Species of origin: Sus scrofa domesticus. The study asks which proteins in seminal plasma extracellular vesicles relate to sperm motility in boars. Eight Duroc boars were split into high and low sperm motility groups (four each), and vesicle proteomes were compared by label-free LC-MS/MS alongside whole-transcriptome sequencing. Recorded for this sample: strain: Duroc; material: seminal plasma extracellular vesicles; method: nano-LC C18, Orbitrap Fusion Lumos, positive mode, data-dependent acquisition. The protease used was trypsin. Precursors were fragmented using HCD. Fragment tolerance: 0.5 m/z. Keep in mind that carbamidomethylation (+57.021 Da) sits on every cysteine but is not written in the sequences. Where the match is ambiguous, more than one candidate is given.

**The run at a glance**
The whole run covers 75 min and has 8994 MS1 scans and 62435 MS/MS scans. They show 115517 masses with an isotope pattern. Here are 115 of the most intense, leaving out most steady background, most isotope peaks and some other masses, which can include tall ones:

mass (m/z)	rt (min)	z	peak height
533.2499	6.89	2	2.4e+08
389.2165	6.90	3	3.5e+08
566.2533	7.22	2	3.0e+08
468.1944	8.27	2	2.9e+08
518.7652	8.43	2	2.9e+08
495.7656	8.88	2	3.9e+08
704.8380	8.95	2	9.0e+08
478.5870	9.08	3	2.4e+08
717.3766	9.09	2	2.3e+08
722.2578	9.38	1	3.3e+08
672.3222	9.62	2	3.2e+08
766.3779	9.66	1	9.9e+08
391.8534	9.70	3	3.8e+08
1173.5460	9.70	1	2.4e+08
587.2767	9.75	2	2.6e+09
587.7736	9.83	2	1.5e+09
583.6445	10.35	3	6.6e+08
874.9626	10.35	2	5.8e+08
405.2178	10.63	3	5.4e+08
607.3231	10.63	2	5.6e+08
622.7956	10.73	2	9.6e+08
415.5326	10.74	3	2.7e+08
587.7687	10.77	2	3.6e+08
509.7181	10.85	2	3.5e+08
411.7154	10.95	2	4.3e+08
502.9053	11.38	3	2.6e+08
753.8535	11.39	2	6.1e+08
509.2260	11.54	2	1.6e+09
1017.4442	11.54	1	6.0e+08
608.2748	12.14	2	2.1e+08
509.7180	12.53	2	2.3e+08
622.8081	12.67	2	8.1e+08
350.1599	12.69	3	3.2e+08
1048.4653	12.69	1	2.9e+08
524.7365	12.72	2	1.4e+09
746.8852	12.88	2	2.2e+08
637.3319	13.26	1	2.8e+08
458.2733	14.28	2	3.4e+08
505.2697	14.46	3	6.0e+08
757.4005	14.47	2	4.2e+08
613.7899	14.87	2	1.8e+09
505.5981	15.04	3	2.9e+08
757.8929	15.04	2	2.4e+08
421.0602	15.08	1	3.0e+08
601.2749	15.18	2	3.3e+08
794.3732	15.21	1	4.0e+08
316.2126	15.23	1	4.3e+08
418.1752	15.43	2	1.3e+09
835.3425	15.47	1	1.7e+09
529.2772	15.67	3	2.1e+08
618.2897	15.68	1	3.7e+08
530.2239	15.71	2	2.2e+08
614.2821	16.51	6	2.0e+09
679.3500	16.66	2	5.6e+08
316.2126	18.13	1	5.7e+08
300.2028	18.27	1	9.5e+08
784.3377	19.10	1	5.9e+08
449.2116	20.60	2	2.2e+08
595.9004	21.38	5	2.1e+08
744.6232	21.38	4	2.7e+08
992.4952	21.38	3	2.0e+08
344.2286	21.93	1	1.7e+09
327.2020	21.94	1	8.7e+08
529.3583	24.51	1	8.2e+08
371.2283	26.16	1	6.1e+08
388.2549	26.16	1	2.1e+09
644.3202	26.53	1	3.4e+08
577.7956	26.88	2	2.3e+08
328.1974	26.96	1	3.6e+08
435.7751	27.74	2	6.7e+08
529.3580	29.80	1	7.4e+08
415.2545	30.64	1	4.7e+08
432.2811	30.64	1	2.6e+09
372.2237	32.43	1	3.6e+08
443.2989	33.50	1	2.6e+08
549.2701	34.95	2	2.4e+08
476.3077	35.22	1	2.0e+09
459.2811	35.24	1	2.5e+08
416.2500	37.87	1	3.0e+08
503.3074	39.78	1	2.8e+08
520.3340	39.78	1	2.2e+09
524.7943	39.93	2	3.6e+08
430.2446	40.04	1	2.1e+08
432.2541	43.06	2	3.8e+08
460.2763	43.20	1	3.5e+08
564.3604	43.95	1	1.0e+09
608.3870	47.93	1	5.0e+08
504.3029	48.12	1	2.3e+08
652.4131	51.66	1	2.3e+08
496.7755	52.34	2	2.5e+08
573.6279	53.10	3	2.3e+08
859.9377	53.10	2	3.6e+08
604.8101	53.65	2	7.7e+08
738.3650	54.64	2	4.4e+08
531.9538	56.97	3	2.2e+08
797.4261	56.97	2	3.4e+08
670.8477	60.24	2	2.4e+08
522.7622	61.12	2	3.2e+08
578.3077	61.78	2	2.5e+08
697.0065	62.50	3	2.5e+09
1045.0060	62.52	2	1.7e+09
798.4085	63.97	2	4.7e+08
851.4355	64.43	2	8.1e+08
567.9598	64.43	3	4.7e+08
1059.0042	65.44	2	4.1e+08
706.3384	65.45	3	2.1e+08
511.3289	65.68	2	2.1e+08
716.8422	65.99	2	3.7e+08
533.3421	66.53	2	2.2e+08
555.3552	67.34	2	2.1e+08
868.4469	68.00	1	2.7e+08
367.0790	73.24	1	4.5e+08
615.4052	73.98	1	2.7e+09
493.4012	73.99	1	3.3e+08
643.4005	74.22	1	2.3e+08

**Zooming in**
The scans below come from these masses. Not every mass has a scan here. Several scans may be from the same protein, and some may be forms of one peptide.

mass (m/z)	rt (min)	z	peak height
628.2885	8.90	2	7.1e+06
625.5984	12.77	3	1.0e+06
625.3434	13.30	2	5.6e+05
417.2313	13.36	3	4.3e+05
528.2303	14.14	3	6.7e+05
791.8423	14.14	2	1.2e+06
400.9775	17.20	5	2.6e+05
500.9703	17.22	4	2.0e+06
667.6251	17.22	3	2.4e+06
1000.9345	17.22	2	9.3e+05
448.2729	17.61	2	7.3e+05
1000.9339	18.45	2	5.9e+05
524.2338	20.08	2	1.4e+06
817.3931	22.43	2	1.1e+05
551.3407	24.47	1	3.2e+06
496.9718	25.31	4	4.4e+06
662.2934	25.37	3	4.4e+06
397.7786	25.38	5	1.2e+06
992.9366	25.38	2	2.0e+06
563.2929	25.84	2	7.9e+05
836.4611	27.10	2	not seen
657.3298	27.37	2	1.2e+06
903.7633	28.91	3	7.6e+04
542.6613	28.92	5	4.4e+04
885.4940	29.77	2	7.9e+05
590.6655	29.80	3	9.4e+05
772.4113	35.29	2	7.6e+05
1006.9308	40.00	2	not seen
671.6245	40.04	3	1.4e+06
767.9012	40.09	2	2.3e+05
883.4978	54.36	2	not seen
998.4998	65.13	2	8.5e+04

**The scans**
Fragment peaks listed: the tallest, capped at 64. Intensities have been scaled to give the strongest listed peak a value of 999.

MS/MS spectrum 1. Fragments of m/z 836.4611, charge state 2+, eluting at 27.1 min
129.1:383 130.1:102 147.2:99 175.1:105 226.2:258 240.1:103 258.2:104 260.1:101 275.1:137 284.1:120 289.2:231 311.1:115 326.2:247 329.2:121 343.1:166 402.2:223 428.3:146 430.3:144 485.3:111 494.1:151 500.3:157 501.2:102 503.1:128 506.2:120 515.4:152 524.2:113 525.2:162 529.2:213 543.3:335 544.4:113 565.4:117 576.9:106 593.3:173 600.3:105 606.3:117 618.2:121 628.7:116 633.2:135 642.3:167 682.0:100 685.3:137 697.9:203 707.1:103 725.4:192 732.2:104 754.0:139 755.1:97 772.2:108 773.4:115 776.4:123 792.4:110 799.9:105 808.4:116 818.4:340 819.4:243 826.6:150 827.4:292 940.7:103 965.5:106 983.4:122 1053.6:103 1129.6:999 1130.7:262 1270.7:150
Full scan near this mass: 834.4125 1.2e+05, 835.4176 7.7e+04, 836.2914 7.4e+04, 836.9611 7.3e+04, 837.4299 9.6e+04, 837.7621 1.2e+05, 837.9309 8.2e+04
Top hit: KEATIPGHLNSYTIK (very strong)
Ion assignments: y(1)-H2O+ = 129.1 | y(1)+ = 147.2 | b(2)-H2O+ = 240.1 | b(2)+ = 258.2 | y(2)+ = 260.1 | b(3)-H2O+ = 311.1 | b(3)+ = 329.2 | a(4)+ = 402.2 | b(4)+ = 430.3 | a(5)+ = 515.4 | y(4)+ = 524.2 | b(5)-H2O+ = 525.2 | b(5)+ = 543.3 | b(5)+ 13C = 544.4 | y(10)++ = 565.4 | y(5)-H2O+ = 593.3 | y(6)+ = 725.4 | precursor-H2O++ = 827.4 | y(10)+ = 1129.6 | y(10)+ 13C = 1130.7

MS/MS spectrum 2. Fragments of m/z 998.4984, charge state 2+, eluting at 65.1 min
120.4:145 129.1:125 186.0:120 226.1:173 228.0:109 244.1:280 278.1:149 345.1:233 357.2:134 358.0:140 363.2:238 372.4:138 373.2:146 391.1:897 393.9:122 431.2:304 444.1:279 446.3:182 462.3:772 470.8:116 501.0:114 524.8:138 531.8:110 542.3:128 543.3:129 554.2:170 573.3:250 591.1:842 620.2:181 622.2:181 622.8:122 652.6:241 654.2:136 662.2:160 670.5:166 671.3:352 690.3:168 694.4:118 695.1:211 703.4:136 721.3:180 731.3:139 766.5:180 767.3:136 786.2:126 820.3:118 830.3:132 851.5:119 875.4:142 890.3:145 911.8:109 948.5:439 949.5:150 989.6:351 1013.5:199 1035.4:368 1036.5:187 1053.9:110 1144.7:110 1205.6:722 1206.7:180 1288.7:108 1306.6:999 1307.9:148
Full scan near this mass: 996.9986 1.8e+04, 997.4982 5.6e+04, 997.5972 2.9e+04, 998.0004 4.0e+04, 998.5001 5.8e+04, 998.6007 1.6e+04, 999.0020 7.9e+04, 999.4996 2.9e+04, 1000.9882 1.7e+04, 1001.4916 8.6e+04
Top hit: (+27.99)-NTFAEVTGLSPGVTYHFK (strong)
Ion assignments: y(1)-H2O+ = 129.1 | b(2)-H2O+ = 226.1 | b(2)+ = 244.1 | a(3)+ = 363.2 | b(3)-H2O+ = 373.2 | b(3)+ = 391.1 | y(3)+ = 431.2 | b(4)-H2O+ = 444.1 | b(4)+ = 462.3 | b(5)-H2O+ = 573.3 | b(5)+ = 591.1 | a(6)+ = 662.2 | b(6)+ = 690.3 | y(5)+ = 695.1 | y(13)++ = 703.4 | a(8)+ = 820.3 | b(8)-H2O+ = 830.3 | y(7)+ = 851.5 | y(8)+ = 948.5 | y(8)+ 13C = 949.5 | precursor-H2O++ = 989.6 | y(9)+ = 1035.4 | y(9)+ 13C = 1036.5 | y(11)+ = 1205.6 | y(11)+ 13C = 1206.7 | y(12)-H2O+ = 1288.7 | y(12)+ = 1306.6

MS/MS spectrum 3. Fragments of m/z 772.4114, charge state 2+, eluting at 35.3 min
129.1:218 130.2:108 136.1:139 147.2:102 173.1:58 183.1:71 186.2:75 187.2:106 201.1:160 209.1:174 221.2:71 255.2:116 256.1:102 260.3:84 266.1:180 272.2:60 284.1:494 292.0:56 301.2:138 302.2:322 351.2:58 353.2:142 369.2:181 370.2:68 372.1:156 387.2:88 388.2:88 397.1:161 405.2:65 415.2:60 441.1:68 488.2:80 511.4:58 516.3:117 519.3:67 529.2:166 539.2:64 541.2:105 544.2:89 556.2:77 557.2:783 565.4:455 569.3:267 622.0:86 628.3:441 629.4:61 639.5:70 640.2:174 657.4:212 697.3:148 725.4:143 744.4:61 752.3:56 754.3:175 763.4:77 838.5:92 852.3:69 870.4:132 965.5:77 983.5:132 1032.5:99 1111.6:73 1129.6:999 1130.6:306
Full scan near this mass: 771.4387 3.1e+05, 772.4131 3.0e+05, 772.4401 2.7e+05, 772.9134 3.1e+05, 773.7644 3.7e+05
Relative to scan 1, this peptide measures about 128.10 Da lighter. Recurring here: that scan's y(1)+, y(2)+, y(6)+, y(10)+ and y(10)++. Shifted by that mass: scan 1's b(3)+ to 201.1 (b(2)+ here), b(4)+ to 302.2 (b(3)+ here), b(5)+ to 415.2 (b(4)+ here).
Top hit: EATIPGHLNSYTIK (very strong)
Ion assignments: y(1)-H2O+ = 129.1 | Y immonium = 136.1 | y(1)+ = 147.2 | a(2)+ = 173.1 | b(2)-H2O+ = 183.1 | b(2)+ = 201.1 | y(2)+ = 260.3 | b(3)-H2O+ = 284.1 | b(3)+ = 302.2 | a(4)+ = 387.2 | b(4)-H2O+ = 397.1 | b(4)+ = 415.2 | y(8)++ = 488.2 | y(10)++ = 565.4 | b(6)+ = 569.3 | y(11)++ = 622.0 | y(6)+ = 725.4 | precursor-H2O++ = 763.4 | y(7)+ = 838.5 | y(9)+ = 1032.5 | y(10)-H2O+ = 1111.6 | y(10)+ = 1129.6 | y(10)+ 13C = 1130.6

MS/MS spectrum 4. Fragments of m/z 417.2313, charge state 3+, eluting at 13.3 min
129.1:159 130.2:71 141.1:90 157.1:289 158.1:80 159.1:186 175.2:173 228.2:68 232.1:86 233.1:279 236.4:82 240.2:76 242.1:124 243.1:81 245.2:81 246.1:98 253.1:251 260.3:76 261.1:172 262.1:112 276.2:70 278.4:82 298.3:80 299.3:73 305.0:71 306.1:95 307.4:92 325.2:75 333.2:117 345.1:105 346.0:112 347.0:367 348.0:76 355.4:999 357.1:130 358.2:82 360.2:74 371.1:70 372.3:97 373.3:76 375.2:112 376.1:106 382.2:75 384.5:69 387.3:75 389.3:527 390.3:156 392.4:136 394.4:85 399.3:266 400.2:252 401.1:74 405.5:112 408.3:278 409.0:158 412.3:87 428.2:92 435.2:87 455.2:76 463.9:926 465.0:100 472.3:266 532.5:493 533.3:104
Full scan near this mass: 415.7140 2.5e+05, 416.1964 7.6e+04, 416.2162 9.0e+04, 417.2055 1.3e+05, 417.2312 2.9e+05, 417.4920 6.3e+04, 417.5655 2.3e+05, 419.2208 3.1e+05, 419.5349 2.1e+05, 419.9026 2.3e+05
Top hit: GEHGQRLPISR (very strong)
Ion assignments: a(2)+ = 159.1 | y(1)+ = 175.2 | b(3)-H2O+ = 306.1 | b(6)++ = 333.2 | y(9)+++ = 355.4 | y(6)++ = 371.1 | y(3)+ = 375.2 | y(8)++ = 463.9 | y(4)+ = 472.3 | y(9)++ = 532.5

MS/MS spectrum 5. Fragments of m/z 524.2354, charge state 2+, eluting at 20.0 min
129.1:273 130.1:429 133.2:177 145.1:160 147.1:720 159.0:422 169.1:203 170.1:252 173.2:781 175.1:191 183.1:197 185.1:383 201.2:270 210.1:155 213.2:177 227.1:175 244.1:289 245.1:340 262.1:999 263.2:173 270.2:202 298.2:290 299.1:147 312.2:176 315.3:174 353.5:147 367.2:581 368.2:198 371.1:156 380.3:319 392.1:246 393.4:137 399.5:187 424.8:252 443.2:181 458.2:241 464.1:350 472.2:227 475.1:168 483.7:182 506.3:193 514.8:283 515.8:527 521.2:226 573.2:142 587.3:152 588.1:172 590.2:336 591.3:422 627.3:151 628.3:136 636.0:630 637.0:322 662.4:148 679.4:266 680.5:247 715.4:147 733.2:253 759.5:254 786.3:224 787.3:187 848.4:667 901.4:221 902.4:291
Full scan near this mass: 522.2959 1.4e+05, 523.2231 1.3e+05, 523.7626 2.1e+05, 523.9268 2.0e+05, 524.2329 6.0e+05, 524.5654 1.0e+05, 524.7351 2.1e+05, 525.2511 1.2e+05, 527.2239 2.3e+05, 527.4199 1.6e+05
Top hit: WKCDPVDQ (very strong)
Ion assignments: y(1)-H2O+ = 129.1 | y(1)+ = 147.1 | y(2)+ = 262.1 | b(2)-NH3+ = 298.2 | b(2)+ = 315.3 | y(4)+ or b(3)-NH3+ = 458.2 | b(3)+ = 475.1 | y(5)+ = 573.2 | b(4)+ = 590.2 | y(6)+ = 733.2 | b(6)+ = 786.3 | b(7)+ = 901.4

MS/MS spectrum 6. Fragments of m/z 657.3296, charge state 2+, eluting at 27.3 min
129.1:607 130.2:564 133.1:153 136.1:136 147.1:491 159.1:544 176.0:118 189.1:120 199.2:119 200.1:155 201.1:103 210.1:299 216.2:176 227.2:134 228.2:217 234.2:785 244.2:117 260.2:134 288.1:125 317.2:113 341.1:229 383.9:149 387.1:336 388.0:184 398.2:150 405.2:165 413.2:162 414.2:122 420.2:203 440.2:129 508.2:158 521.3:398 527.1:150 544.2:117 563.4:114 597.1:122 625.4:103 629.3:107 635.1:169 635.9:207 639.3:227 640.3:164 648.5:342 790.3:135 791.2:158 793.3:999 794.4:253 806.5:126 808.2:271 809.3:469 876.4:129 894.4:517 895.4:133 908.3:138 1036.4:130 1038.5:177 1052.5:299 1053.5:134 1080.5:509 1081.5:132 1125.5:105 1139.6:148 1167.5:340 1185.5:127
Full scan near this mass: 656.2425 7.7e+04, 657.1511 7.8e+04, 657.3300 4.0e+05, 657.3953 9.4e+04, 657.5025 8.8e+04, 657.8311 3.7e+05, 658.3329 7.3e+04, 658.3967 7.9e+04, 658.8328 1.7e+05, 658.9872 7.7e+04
Top hit: TSYRIGDTWSK (very strong)
Ion assignments: y(1)-H2O+ = 129.1 | Y immonium = 136.1 | y(1)+ = 147.1 | W immonium = 159.1 | b(2)+ = 189.1 | y(2)-H2O+ = 216.2 | y(2)+ = 234.2 | y(3)+ = 420.2 | b(4)+ = 508.2 | y(4)+ = 521.3 | y(9)++ = 563.4 | precursor-H2O++ = 648.5 | b(7)+ = 793.3 | b(7)+ 13C = 794.4 | y(7)+ = 806.5 | b(8)-H2O+ = 876.4 | b(8)+ = 894.4 | b(8)+ 13C = 895.4 | a(9)+ = 1052.5 | b(9)+ = 1080.5 | b(9)+ 13C = 1081.5 | y(9)+ = 1125.5 | a(10)+ = 1139.6 | b(10)+ = 1167.5

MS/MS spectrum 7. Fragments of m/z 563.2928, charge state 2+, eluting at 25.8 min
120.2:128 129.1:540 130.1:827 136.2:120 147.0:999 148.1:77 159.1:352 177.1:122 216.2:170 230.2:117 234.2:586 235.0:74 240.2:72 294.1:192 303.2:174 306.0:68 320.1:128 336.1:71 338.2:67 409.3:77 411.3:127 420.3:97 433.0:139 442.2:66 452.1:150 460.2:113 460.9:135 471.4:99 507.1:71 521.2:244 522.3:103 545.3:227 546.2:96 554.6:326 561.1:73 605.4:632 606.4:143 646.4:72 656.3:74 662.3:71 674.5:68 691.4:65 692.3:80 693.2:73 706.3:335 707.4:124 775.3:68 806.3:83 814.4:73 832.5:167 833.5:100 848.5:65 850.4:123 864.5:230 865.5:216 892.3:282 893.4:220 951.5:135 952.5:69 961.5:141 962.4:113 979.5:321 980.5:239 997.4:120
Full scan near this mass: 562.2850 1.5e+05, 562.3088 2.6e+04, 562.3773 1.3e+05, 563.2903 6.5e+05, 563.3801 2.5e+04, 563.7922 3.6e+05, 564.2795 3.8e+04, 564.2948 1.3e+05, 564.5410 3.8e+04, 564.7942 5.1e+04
Against scan 6, this peptide measures about 188.07 Da lighter. The peaks in common include scan 6's y(1)+, y(2)+, y(3)+, y(4)+ and y(7)+. Shifted by that mass: that scan's b(4)+ to 320.1 (b(2)+ here), b(7)+ to 605.4 (b(5)+ here), b(8)+ to 706.3 (b(6)+ here), b(9)+ to 892.3 (b(7)+ here), b(10)+ to 979.5 (b(8)+ here).
Top hit: YRIGDTWSK (strong)
Ion assignments: y(1)-H2O+ = 129.1 | y(1)-NH3+ = 130.1 | y(1)+ = 147.0 | W immonium = 159.1 | y(2)-H2O+ = 216.2 | y(2)+ = 234.2 | b(2)-NH3+ or b(5)++ = 303.2 | b(2)+ = 320.1 | y(6)-H2O++ = 338.2 | y(3)+ = 420.3 | b(3)+ = 433.0 | y(4)+ = 521.2 | y(4)+ 13C = 522.3 | precursor-H2O++ = 554.6 | b(5)+ = 605.4 | b(5)+ 13C = 606.4 | b(6)+ = 706.3 | b(6)+ 13C = 707.4 | y(7)+ = 806.3 | b(7)+ = 892.3 | b(8)-H2O+ = 961.5 | b(8)+ = 979.5 | b(8)+ 13C = 980.5

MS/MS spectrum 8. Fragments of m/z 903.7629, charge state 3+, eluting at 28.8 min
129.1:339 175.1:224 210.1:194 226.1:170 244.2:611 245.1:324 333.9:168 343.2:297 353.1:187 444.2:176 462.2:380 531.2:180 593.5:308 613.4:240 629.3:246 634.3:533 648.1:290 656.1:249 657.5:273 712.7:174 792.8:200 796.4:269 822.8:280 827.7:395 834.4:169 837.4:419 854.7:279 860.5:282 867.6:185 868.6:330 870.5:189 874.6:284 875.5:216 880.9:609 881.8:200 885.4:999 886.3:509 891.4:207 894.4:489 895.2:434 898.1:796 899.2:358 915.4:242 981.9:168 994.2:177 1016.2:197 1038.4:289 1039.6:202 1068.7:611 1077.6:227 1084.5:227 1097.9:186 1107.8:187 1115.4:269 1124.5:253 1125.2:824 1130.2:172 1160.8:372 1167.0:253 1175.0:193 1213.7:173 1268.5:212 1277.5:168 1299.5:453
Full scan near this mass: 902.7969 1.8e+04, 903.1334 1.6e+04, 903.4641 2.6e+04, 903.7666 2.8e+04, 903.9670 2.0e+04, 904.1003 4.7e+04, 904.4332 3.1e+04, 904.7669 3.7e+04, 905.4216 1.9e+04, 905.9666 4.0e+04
Top hit: ISCTIANRCHEGGQSYKIGDTWR (very strong)
Ion assignments: y(1)+ = 175.1 | b(3)-H2O+ or y(2)-H2O+ = 343.2 | b(4)-H2O+ or y(3)-H2O+ = 444.2 | y(3)+ or b(4)+ = 462.2 | y(5)+ = 634.3 | y(11)++ = 656.1 | y(18)+++ = 712.7 | b(14)++ = 792.8 | y(21)+++ = 837.4 | b(17)++ = 981.9 | y(8)+ or b(18)++ = 1038.4 | b(20)-H2O++ or y(19)-H2O++ = 1115.4 | y(19)++ or b(20)++ = 1124.5 | y(20)++ or b(21)++ = 1175.0 | b(10)+ = 1213.7 | b(22)++ = 1268.5

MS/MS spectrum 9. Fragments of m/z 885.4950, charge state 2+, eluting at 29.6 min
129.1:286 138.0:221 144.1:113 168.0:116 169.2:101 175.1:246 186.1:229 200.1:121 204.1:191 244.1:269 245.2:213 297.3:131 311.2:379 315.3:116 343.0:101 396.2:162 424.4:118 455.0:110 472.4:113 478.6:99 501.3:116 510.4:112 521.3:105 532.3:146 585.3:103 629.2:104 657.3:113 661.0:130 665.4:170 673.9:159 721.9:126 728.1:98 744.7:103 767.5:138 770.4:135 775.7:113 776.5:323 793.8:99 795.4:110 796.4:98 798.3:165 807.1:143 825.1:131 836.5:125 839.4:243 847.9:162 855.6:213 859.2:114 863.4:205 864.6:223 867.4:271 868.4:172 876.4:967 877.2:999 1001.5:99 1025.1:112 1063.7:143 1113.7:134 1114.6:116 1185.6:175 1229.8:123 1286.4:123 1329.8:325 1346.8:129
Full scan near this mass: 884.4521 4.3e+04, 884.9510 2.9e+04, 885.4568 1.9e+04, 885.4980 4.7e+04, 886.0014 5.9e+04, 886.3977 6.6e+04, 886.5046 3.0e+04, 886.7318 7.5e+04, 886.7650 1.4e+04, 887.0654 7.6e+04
Against scan 4, this peptide measures about 520.30 Da heavier. Shared peaks include scan 4's y(1)+, y(4)+ and y(9)++.
Top hit: PVNLPGEHGQRLPISR (very strong)
Ion assignments: y(1)+ = 175.1 | y(2)-H2O+ = 244.1 | b(3)+ = 311.2 | a(4)+ = 396.2 | b(4)+ = 424.4 | y(4)+ = 472.4 | b(5)+ = 521.3 | y(9)++ = 532.3 | y(5)+ = 585.3 | y(12)++ = 673.9 | precursor-H2O++ = 876.4 | y(9)+ = 1063.7 | b(11)+ = 1185.6 | y(12)-NH3+ = 1329.8 | y(12)+ = 1346.8

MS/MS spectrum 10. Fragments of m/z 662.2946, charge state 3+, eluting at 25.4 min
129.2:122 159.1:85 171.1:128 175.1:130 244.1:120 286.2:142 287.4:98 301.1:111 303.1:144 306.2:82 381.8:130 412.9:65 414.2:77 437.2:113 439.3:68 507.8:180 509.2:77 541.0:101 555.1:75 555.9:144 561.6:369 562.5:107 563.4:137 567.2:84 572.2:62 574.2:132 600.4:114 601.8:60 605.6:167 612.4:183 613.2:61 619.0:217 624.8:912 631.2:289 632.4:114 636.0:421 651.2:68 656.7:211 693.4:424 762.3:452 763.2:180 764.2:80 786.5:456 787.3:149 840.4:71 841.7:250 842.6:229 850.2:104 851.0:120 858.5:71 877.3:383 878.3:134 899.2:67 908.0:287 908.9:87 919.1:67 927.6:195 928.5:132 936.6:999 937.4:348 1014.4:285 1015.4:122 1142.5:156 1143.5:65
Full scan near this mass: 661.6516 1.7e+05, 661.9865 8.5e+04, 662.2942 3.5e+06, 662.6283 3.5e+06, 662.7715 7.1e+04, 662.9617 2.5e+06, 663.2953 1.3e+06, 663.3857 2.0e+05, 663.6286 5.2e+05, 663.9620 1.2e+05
Top hit: IGDQWDKQHDMGHMMR (very strong)
Ion assignments: W immonium = 159.1 | b(2)+ = 171.1 | y(1)+ = 175.1 | b(3)+ = 286.2 | y(2)+ = 306.2 | y(6)++ or y(9)+++ = 381.8 | b(4)+ = 414.2 | y(3)+ = 437.2 | y(7)++ = 439.3 | y(8)++ = 507.8 | y(4)+ = 574.2 | b(5)+ = 600.4 | y(14)+++ = 605.6 | b(10)++ = 612.4 | y(15)+++ = 624.8 | y(5)+ = 631.2 | y(5)+ 13C = 632.4 | y(10)++ = 636.0 | y(11)++ = 693.4 | y(6)+ = 762.3 | y(6)+ 13C = 763.2 | y(12)++ = 786.5 | b(14)++ = 840.4 | y(13)++ = 850.2 | y(7)+ = 877.3 | y(7)+ 13C = 878.3 | y(14)++ = 908.0 | y(15)++ = 936.6 | y(8)+ = 1014.4 | y(8)+ 13C = 1015.4 | y(9)+ = 1142.5 | y(9)+ 13C = 1143.5

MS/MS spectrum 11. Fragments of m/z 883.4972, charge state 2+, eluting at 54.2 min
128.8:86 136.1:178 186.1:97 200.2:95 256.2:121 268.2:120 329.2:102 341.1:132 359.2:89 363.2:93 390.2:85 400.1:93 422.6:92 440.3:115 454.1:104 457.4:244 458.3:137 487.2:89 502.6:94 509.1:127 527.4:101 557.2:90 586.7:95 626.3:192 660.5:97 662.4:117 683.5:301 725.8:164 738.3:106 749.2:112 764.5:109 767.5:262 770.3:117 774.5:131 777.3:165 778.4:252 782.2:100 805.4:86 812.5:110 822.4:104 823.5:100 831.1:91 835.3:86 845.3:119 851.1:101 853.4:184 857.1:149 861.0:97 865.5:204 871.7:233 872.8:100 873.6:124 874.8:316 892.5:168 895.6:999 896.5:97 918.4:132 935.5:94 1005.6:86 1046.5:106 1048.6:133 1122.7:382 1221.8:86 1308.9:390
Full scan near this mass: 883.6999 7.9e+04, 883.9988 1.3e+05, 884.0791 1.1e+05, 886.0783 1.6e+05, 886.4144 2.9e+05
Top hit: PSTATSVNIPDLLPGRK (strong)
Ion assignments: b(3)-H2O+ = 268.2 | a(4)+ = 329.2 | b(5)-H2O+ or y(4)-NH3+ = 440.3 | y(4)+ = 457.4 | y(6)+ = 683.5 | b(9)-H2O+ = 853.4 | precursor-H2O++ = 874.8 | y(8)+ = 895.6 | y(8)+ 13C = 896.5 | y(10)+ = 1122.7 | y(11)+ = 1221.8 | y(12)+ = 1308.9

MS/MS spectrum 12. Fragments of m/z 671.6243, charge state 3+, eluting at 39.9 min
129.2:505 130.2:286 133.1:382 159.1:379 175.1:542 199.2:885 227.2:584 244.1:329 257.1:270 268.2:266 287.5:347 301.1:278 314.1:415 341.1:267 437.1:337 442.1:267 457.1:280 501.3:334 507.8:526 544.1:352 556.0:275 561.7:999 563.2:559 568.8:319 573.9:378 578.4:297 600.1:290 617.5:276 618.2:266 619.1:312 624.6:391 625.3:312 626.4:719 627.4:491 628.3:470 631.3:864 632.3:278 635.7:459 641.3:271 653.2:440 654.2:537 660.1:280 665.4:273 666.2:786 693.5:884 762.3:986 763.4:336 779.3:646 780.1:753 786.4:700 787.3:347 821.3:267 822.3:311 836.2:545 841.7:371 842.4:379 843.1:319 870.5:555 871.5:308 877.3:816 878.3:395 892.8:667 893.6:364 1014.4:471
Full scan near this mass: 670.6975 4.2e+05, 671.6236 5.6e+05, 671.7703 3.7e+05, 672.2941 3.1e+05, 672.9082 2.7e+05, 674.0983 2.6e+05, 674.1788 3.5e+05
Relative to scan 10, this peptide measures about 27.99 Da heavier. Recurring here: that scan's y(5)+, y(6)+, y(7)+, y(8)+, y(8)++, y(10)++, y(11)++ and y(12)++. Moved by the same mass, divided by the ion's charge: that scan's b(2)+ to 199.2, b(3)+ to 314.1, b(4)+ to 442.1, b(10)++ to 626.4.
Top hit: (+27.99)-IGDQWDKQHDMGHMMR (strong)
Ion assignments: W immonium = 159.1 | y(1)+ = 175.1 | b(2)+ = 199.2 | b(3)+ = 314.1 | y(3)+ = 437.1 | b(4)+ = 442.1 | y(8)++ = 507.8 | b(9)++ = 568.8 | b(10)-H2O++ = 617.5 | b(10)++ = 626.4 | y(5)+ = 631.3 | y(5)+ 13C = 632.3 | y(10)++ = 635.7 | y(11)++ = 693.5 | y(6)+ = 762.3 | y(6)+ 13C = 763.4 | y(12)++ = 786.4 | y(7)+ = 877.3 | y(7)+ 13C = 878.3 | y(8)+ = 1014.4

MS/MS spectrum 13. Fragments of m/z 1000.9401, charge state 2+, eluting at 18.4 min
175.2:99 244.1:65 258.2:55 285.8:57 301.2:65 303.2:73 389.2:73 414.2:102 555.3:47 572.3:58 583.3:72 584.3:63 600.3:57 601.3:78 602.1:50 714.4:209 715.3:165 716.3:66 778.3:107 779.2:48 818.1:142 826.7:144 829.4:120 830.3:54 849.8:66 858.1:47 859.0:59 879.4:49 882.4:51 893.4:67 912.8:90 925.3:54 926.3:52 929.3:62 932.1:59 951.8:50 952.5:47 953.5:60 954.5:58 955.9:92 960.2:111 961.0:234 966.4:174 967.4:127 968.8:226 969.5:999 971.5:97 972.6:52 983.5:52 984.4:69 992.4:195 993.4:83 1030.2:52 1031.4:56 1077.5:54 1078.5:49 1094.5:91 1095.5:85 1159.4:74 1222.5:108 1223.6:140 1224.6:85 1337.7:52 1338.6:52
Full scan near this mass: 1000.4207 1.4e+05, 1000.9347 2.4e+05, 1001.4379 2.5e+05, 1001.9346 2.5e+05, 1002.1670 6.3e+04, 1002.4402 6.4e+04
Top hit: IGDQWDKQHDM(+15.99)GHMMR (very weak); IGDQWDKQHDMGHM(+15.99)MR (very weak); IGDQWDKQHDMGHMM(+15.99)R (very weak)
Too few site-determining ions to place the modification firmly.
Ion assignments (first sequence): y(1)+ = 175.2 | a(3)+ = 258.2 | b(4)+ = 414.2 | a(5)+ = 572.3 | b(5)-NH3+ = 583.3 | b(5)+ = 600.3 | b(12)++ = 714.4 | b(6)+ = 715.3 | b(6)+ 13C = 716.3 | y(6)+ = 778.3 | y(6)+ 13C = 779.2 | y(7)+ = 893.4 | b(8)-H2O+ = 953.5 | b(8)+ = 971.5 | b(8)+ 13C = 972.6 | b(10)+ = 1223.6 | b(10)+ 13C = 1224.6

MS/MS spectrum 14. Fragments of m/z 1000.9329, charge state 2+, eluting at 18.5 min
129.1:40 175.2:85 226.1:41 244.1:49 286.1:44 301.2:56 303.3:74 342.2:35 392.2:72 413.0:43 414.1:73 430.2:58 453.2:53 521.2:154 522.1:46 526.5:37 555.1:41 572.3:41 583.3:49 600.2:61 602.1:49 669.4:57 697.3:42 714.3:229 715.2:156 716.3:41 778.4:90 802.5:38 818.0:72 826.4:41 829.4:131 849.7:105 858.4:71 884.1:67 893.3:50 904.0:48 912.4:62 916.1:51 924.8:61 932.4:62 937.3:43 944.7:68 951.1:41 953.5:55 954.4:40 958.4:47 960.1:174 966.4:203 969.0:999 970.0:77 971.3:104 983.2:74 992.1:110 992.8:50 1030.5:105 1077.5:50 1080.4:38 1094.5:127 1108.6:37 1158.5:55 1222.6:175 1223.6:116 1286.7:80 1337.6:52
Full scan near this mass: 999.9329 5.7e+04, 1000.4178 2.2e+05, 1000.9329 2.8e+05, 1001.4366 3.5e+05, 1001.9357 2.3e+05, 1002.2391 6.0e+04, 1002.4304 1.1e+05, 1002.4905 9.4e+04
Top hit: IGDQWDKQHDMGHM(+15.99)MR (weak); IGDQWDKQHDMGHMM(+15.99)R (weak); IGDQWDKQHDM(+15.99)GHMMR (very weak)
Too few site-determining ions to place the modification firmly.
Ion assignments (first sequence): y(1)+ = 175.2 | b(3)+ = 286.1 | b(4)+ = 414.1 | y(3)+ = 453.2 | b(5)-NH3+ = 583.3 | b(5)+ = 600.2 | b(6)-H2O+ = 697.3 | y(6)+ = 778.4 | b(7)-NH3+ = 826.4 | y(13)++ = 858.4 | y(7)+ = 893.3 | y(14)++ = 916.1 | b(8)-H2O+ = 953.5 | b(8)+ = 971.3 | precursor-H2O++ = 992.1 | y(8)+ = 1030.5 | b(9)+ = 1108.6 | y(9)+ = 1158.5 | y(10)+ = 1286.7 | b(11)-NH3+ = 1337.6

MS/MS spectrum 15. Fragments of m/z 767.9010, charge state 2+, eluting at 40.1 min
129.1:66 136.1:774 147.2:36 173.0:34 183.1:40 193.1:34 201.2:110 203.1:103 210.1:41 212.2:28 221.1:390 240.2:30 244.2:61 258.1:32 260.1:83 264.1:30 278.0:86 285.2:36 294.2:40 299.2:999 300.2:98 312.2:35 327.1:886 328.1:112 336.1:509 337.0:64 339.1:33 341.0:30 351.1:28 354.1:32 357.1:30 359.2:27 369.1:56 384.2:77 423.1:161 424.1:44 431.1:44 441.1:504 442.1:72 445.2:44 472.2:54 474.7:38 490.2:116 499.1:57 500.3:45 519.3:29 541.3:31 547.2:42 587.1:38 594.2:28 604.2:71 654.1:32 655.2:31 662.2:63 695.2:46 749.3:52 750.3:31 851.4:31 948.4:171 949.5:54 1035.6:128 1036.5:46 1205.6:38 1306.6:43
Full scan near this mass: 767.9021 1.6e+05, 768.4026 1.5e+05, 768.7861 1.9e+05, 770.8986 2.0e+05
Against scan 2, the neutral mass is about 461.19 Da lighter. Recurring here: scan 2's y(3)+, y(5)+, y(7)+, y(8)+, y(9)+, y(11)+ and y(12)+.
Top hit: EVTGLSPGVTYHFK (very strong)
Ion assignments: y(1)-H2O+ = 129.1 | Y immonium = 136.1 | y(1)+ = 147.2 | a(2)+ = 201.2 | y(2)+ = 294.2 | b(3)-H2O+ = 312.2 | a(4)+ = 359.2 | b(4)-H2O+ = 369.1 | y(3)+ = 431.1 | a(5)+ = 472.2 | y(8)++ = 474.7 | y(4)+ = 594.2 | y(12)++ = 654.1 | y(5)+ = 695.2 | y(7)+ = 851.4 | y(8)+ = 948.4 | y(8)+ 13C = 949.5 | y(9)+ = 1035.6 | y(9)+ 13C = 1036.5 | y(11)+ = 1205.6 | y(12)+ = 1306.6

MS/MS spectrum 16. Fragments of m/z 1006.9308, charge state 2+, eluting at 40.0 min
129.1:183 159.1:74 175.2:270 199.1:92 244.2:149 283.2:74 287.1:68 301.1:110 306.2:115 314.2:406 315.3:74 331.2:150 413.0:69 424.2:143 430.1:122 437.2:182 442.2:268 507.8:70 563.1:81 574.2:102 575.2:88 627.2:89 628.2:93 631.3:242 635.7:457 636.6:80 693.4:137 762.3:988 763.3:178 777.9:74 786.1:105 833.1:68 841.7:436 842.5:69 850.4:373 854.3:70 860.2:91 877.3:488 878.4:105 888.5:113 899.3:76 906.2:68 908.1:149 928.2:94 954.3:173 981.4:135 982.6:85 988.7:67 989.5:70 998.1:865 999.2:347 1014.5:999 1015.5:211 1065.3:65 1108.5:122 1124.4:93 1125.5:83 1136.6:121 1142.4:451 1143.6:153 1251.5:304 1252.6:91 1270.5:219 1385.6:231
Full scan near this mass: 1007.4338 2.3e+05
Same neutral mass as scan 12, in a different charge state and at about the same time. Recurring here: that scan's y(3)+, y(5)+, y(6)+, y(7)+, y(8)+, y(8)++, y(10)++ and y(11)++.
Top hit: (+27.99)-IGDQWDKQHDMGHMMR (strong)
Ion assignments: W immonium = 159.1 | y(1)+ = 175.2 | b(2)+ = 199.1 | y(2)+ = 306.2 | b(3)+ = 314.2 | b(4)-H2O+ = 424.2 | y(3)+ = 437.2 | b(4)+ = 442.2 | y(8)++ = 507.8 | y(4)+ = 574.2 | b(5)+ = 628.2 | y(5)+ = 631.3 | y(10)++ = 635.7 | y(11)++ = 693.4 | y(6)+ = 762.3 | y(6)+ 13C = 763.3 | y(13)++ = 850.4 | b(7)-NH3+ = 854.3 | y(7)-NH3+ = 860.2 | y(7)+ = 877.3 | y(7)+ 13C = 878.4 | y(14)++ = 908.1 | b(8)-H2O+ = 981.4 | b(8)-H2O+ 13C = 982.6 | precursor-H2O++ = 998.1 | y(8)+ = 1014.5 | y(8)+ 13C = 1015.5 | y(9)-H2O+ = 1124.4 | y(9)-H2O+ 13C = 1125.5 | b(9)+ = 1136.6 | y(9)+ = 1142.4 | y(9)+ 13C = 1143.6 | b(10)+ = 1251.5 | y(10)+ = 1270.5 | y(11)+ = 1385.6

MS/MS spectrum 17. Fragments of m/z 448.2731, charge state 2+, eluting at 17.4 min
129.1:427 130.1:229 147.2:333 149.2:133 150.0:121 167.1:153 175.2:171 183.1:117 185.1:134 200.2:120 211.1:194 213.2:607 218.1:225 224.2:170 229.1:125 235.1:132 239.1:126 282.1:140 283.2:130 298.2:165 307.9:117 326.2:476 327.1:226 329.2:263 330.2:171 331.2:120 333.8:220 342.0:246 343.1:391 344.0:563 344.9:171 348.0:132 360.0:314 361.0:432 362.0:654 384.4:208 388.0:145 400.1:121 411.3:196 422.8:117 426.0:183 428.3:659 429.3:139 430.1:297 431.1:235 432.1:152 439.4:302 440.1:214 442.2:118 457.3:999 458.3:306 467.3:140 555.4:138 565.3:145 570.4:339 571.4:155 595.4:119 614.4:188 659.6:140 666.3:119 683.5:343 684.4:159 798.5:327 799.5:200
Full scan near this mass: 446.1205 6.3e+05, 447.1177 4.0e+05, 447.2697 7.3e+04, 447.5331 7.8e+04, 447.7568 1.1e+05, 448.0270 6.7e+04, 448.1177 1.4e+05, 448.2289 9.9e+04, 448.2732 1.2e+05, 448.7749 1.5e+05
Top hit: PDLLPGRK (very strong)
Ion assignments: y(1)-H2O+ = 129.1 | y(1)+ = 147.2 | a(2)+ = 185.1 | b(2)+ = 213.2 | y(4)++ = 229.1 | a(3)+ = 298.2 | b(3)+ = 326.2 | precursor-H2O++ = 439.4 | y(4)+ = 457.3 | y(4)+ 13C = 458.3 | y(5)+ = 570.4 | y(5)+ 13C = 571.4 | y(6)+ = 683.5 | y(6)+ 13C = 684.4 | y(7)+ = 798.5 | y(7)+ 13C = 799.5

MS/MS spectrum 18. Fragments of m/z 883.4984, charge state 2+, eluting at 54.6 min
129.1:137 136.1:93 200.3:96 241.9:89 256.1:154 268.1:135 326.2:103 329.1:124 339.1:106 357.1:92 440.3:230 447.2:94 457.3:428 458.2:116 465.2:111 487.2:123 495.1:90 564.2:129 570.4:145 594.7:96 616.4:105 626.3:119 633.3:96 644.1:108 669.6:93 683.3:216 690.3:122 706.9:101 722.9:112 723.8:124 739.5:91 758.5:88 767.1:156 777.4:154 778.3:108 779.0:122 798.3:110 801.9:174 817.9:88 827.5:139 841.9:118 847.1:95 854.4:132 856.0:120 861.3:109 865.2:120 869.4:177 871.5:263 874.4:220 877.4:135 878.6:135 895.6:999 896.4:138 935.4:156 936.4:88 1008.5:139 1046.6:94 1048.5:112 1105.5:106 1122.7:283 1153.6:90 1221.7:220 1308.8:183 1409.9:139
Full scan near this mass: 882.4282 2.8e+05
The same precursor as scan 11 and at about the same time. Recurring here: that scan's y(4)+, y(6)+, y(8)+, y(10)+, y(11)+ and y(12)+.
Top hit: PSTATSVNIPDLLPGRK (very strong)
Ion assignments: y(1)-H2O+ = 129.1 | b(3)-H2O+ = 268.1 | a(4)+ = 329.1 | b(4)-H2O+ = 339.1 | b(4)+ = 357.1 | b(5)-H2O+ or y(4)-NH3+ = 440.3 | y(4)+ = 457.3 | y(5)+ = 570.4 | a(7)+ = 616.4 | b(7)-H2O+ = 626.3 | b(7)+ = 644.1 | y(6)+ = 683.3 | b(8)+ = 758.5 | y(7)+ = 798.3 | b(9)-NH3+ = 854.4 | b(9)+ = 871.5 | precursor-H2O++ = 874.4 | y(8)-NH3+ = 878.6 | y(8)+ = 895.6 | y(8)+ 13C = 896.4 | y(9)+ = 1008.5 | y(10)+ = 1122.7 | y(11)+ = 1221.7 | y(12)+ = 1308.8 | y(13)+ = 1409.9

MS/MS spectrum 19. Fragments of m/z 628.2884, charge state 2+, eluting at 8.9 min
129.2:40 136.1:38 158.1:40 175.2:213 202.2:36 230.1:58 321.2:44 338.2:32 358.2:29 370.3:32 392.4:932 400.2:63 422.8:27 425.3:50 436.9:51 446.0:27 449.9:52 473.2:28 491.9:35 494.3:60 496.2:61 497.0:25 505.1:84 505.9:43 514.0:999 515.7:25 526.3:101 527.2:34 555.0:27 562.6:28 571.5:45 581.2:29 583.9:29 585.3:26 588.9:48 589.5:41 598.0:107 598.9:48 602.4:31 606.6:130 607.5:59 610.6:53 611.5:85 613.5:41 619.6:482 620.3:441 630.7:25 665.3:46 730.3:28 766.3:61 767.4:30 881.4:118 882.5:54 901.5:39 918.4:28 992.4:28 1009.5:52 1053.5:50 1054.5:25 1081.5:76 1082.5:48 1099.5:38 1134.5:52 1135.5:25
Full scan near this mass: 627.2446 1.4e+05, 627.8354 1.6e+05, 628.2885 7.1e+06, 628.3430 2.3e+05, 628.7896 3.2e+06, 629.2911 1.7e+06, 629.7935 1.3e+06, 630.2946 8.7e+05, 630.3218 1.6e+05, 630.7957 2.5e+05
Top hit: NDQDTRTSYR (very strong)
Ion assignments: Y immonium = 136.1 | y(1)-NH3+ = 158.1 | y(1)+ = 175.2 | a(2)+ = 202.2 | b(2)+ = 230.1 | y(2)-NH3+ = 321.2 | y(2)+ = 338.2 | b(3)+ = 358.2 | y(6)++ = 392.4 | y(3)+ = 425.3 | b(4)+ = 473.2 | y(8)-H2O++ = 505.1 | y(8)++ = 514.0 | y(4)+ = 526.3 | y(4)+ 13C = 527.2 | precursor-H2O++ = 619.6 | y(5)-NH3+ = 665.3 | b(6)+ = 730.3 | y(6)-NH3+ = 766.3 | y(6)-NH3+ 13C = 767.4 | y(7)-NH3+ = 881.4 | y(7)-NH3+ 13C = 882.5 | b(8)-NH3+ = 901.5 | b(8)+ = 918.4 | y(8)-NH3+ = 1009.5 | a(9)+ = 1053.5 | b(9)+ = 1081.5 | b(9)+ 13C = 1082.5

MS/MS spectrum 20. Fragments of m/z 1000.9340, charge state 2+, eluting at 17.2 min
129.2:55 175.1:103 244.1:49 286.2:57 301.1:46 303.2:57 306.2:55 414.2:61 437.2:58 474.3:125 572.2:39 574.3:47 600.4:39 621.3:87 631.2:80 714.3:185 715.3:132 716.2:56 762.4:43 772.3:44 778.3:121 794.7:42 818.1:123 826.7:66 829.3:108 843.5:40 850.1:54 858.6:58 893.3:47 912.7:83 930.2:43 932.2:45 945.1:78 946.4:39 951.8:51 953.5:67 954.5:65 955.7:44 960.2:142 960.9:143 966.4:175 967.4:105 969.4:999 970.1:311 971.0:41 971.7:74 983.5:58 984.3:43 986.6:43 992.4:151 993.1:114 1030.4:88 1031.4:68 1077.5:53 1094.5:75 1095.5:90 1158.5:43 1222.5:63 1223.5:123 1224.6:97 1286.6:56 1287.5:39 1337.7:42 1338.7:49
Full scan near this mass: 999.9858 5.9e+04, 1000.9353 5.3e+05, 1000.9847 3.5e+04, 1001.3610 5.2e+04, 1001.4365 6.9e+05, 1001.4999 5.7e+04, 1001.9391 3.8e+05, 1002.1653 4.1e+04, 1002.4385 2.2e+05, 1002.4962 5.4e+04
Relative to scan 10, the neutral mass is about 15.99 Da heavier. The peaks in common include scan 10's b(3)+, b(4)+, b(5)+, y(1)+, y(2)+, y(3)+, y(4)+ and y(5)+. Moved by the same mass, divided by the ion's charge: scan 10's y(6)+ to 778.3, y(7)+ to 893.3, y(8)+ to 1030.4, y(9)+ to 1158.5, y(13)++ to 858.6.
Top hit: IGDQWDKQHDM(+15.99)GHMMR (very strong)
Ion assignments: y(1)+ = 175.1 | b(3)+ = 286.2 | y(2)+ = 306.2 | b(4)+ = 414.2 | y(3)+ = 437.2 | a(5)+ = 572.2 | y(4)+ = 574.3 | b(5)+ = 600.4 | y(5)+ = 631.2 | b(12)++ = 714.3 | b(6)+ = 715.3 | b(6)+ 13C = 716.2 | y(6)+ = 778.3 | b(7)+ = 843.5 | y(13)++ = 858.6 | y(7)+ = 893.3 | b(8)-H2O+ = 953.5 | y(8)+ = 1030.4 | y(8)+ 13C = 1031.4 | y(9)+ = 1158.5 | b(10)+ = 1223.5 | b(10)+ 13C = 1224.6 | y(10)+ = 1286.6 | y(10)+ 13C = 1287.5

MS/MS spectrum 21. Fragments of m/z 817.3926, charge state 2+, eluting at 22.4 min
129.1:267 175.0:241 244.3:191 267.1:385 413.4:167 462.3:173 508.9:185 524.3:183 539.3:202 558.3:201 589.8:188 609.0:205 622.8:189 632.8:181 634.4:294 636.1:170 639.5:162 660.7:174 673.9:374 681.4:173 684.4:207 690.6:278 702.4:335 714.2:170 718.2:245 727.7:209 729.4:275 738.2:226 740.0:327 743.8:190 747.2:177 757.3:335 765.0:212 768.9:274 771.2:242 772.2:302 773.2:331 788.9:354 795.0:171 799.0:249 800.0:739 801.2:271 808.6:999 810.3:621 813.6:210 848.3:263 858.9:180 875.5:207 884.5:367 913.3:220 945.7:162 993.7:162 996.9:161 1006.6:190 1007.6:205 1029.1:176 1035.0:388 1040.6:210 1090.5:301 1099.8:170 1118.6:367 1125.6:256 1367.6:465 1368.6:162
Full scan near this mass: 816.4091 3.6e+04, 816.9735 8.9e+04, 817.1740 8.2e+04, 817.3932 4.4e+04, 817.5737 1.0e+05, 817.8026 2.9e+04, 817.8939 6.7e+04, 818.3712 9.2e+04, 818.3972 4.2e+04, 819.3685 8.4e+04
Top hit: HEGGQSYKIGDTWR (very strong)
Ion assignments: y(1)+ = 175.0 | b(2)+ = 267.1 | y(3)+ = 462.3 | y(5)+ = 634.4 | y(12)++ = 684.4 | y(6)-H2O+ = 729.4 | y(6)+ = 747.2 | precursor-H2O++ = 808.6 | y(7)+ = 875.5 | b(10)-NH3+ = 1040.6 | y(9)+ = 1125.6 | y(12)+ = 1367.6 | y(12)+ 13C = 1368.6

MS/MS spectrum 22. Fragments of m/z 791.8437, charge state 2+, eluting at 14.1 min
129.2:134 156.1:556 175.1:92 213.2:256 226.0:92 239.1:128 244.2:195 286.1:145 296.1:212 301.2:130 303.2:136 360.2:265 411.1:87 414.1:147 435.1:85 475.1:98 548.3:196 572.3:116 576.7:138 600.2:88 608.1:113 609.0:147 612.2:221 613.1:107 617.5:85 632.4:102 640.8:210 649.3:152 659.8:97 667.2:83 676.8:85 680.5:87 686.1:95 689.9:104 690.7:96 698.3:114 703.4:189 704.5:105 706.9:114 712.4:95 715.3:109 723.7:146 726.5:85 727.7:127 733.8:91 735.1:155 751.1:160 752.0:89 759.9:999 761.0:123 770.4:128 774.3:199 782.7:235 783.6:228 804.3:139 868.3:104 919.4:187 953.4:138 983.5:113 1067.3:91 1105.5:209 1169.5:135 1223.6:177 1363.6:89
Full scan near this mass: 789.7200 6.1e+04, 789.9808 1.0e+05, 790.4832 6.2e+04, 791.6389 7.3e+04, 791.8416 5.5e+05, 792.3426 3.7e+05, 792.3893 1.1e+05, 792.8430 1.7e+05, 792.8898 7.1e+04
Against scan 20, this peptide measures about 418.18 Da lighter. The peaks in common include scan 20's b(3)+, b(4)+, b(5)+, b(6)+ and b(10)+. Moved by the same mass: scan 20's y(4)+ to 156.1 (y(1)+ here), y(5)+ to 213.2 (y(2)+ here), y(6)+ to 360.2 (y(3)+ here), y(7)+ to 475.1 (y(4)+ here), y(8)+ to 612.2 (y(5)+ here).
Top hit: IGDQWDKQHDM(+15.99)GH (very strong)
Ion assignments: y(1)+ = 156.1 | y(2)+ = 213.2 | b(3)+ = 286.1 | y(3)+ = 360.2 | b(4)+ = 414.1 | y(4)+ = 475.1 | a(5)+ = 572.3 | b(5)+ = 600.2 | y(5)+ = 612.2 | y(5)+ 13C = 613.1 | y(10)++ = 649.3 | b(6)-NH3+ = 698.3 | y(11)++ = 706.9 | b(6)+ = 715.3 | y(7)+ = 868.3 | b(8)-H2O+ = 953.4 | y(8)+ = 983.5 | y(9)+ = 1169.5 | b(10)+ = 1223.6

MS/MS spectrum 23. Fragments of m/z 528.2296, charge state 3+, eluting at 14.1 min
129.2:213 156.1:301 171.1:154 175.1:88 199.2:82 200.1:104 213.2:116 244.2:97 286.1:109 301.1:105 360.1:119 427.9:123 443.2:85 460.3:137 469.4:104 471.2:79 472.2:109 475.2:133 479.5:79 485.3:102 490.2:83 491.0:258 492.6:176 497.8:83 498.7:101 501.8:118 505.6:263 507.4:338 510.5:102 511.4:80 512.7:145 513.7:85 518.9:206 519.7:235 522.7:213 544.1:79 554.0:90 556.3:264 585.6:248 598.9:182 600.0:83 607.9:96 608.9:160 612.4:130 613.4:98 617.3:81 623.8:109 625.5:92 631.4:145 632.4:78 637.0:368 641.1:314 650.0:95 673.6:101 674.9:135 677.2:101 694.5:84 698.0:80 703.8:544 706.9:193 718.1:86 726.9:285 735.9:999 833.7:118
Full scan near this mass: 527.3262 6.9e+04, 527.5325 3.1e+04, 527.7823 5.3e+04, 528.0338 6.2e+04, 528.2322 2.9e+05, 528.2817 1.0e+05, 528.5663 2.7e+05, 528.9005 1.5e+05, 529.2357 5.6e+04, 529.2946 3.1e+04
The same neutral mass as scan 22, in a different charge state and at about the same time. Shared peaks include scan 22's b(3)+, y(1)+, y(2)+, y(3)+, y(4)+ and y(11)++.
Top hit: IGDQWDKQHDM(+15.99)GH (very strong)
Ion assignments: y(1)+ = 156.1 | b(2)+ = 171.1 | y(2)+ = 213.2 | b(3)+ = 286.1 | y(3)+ = 360.1 | y(4)+ = 475.2 | y(9)++ = 585.6 | y(5)+ or b(10)++ = 612.4 | y(11)++ = 706.9

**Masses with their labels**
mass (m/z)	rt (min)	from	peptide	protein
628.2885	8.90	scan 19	NDQDTRTSYR	FN1
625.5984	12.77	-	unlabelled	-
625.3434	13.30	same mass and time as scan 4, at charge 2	GEHGQRLPISR	FN1
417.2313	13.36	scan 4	GEHGQRLPISR	FN1
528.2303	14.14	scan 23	IGDQWDKQHDM(+15.99)GH	FN1
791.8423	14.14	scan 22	IGDQWDKQHDM(+15.99)GH	FN1
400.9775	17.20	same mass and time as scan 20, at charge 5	IGDQWDKQHDM(+15.99)GHMMR	FN1
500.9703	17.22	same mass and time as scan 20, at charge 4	IGDQWDKQHDM(+15.99)GHMMR	FN1
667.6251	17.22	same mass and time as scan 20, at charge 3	IGDQWDKQHDM(+15.99)GHMMR	FN1
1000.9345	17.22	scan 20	IGDQWDKQHDM(+15.99)GHMMR	FN1
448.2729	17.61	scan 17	PDLLPGRK	FN1
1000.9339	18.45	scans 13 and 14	IGDQWDKQHDMGHM(+15.99)MR (site uncertain)	FN1
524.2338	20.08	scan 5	WKCDPVDQ	FN1
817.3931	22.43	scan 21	HEGGQSYKIGDTWR	FN1
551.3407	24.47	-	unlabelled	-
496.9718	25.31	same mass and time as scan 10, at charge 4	IGDQWDKQHDMGHMMR	FN1
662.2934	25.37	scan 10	IGDQWDKQHDMGHMMR	FN1
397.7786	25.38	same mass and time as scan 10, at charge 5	IGDQWDKQHDMGHMMR	FN1
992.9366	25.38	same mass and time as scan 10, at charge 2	IGDQWDKQHDMGHMMR	FN1
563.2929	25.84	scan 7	YRIGDTWSK	FN1
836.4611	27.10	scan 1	KEATIPGHLNSYTIK	FN1
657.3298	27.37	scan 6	TSYRIGDTWSK	FN1
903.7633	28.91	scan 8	ISCTIANRCHEGGQSYKIGDTWR	FN1
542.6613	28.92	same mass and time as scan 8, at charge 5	ISCTIANRCHEGGQSYKIGDTWR	FN1
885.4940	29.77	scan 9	PVNLPGEHGQRLPISR	FN1
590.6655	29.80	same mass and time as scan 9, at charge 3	PVNLPGEHGQRLPISR	FN1
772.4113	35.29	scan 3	EATIPGHLNSYTIK	FN1
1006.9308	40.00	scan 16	(+27.99)-IGDQWDKQHDMGHMMR	FN1
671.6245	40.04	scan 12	(+27.99)-IGDQWDKQHDMGHMMR	FN1
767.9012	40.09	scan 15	EVTGLSPGVTYHFK	FN1
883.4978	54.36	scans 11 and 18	PSTATSVNIPDLLPGRK	FN1
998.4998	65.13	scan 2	(+27.99)-NTFAEVTGLSPGVTYHFK	FN1

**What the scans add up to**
- Scans 1, 2, 3, 4, 5, 6, 7, 8, 9, 10, 11, 12, 13, 14, 15, 16, 17, 18, 19, 20, 21, 22 and 23: 16 peptides of Fibronectin (FN1, A0A8D1VDG8). These scans cover residues 133-155, 233-249, 481-496, 554-561, 656-670, 770-786 and 944-977 of its 2478 residues.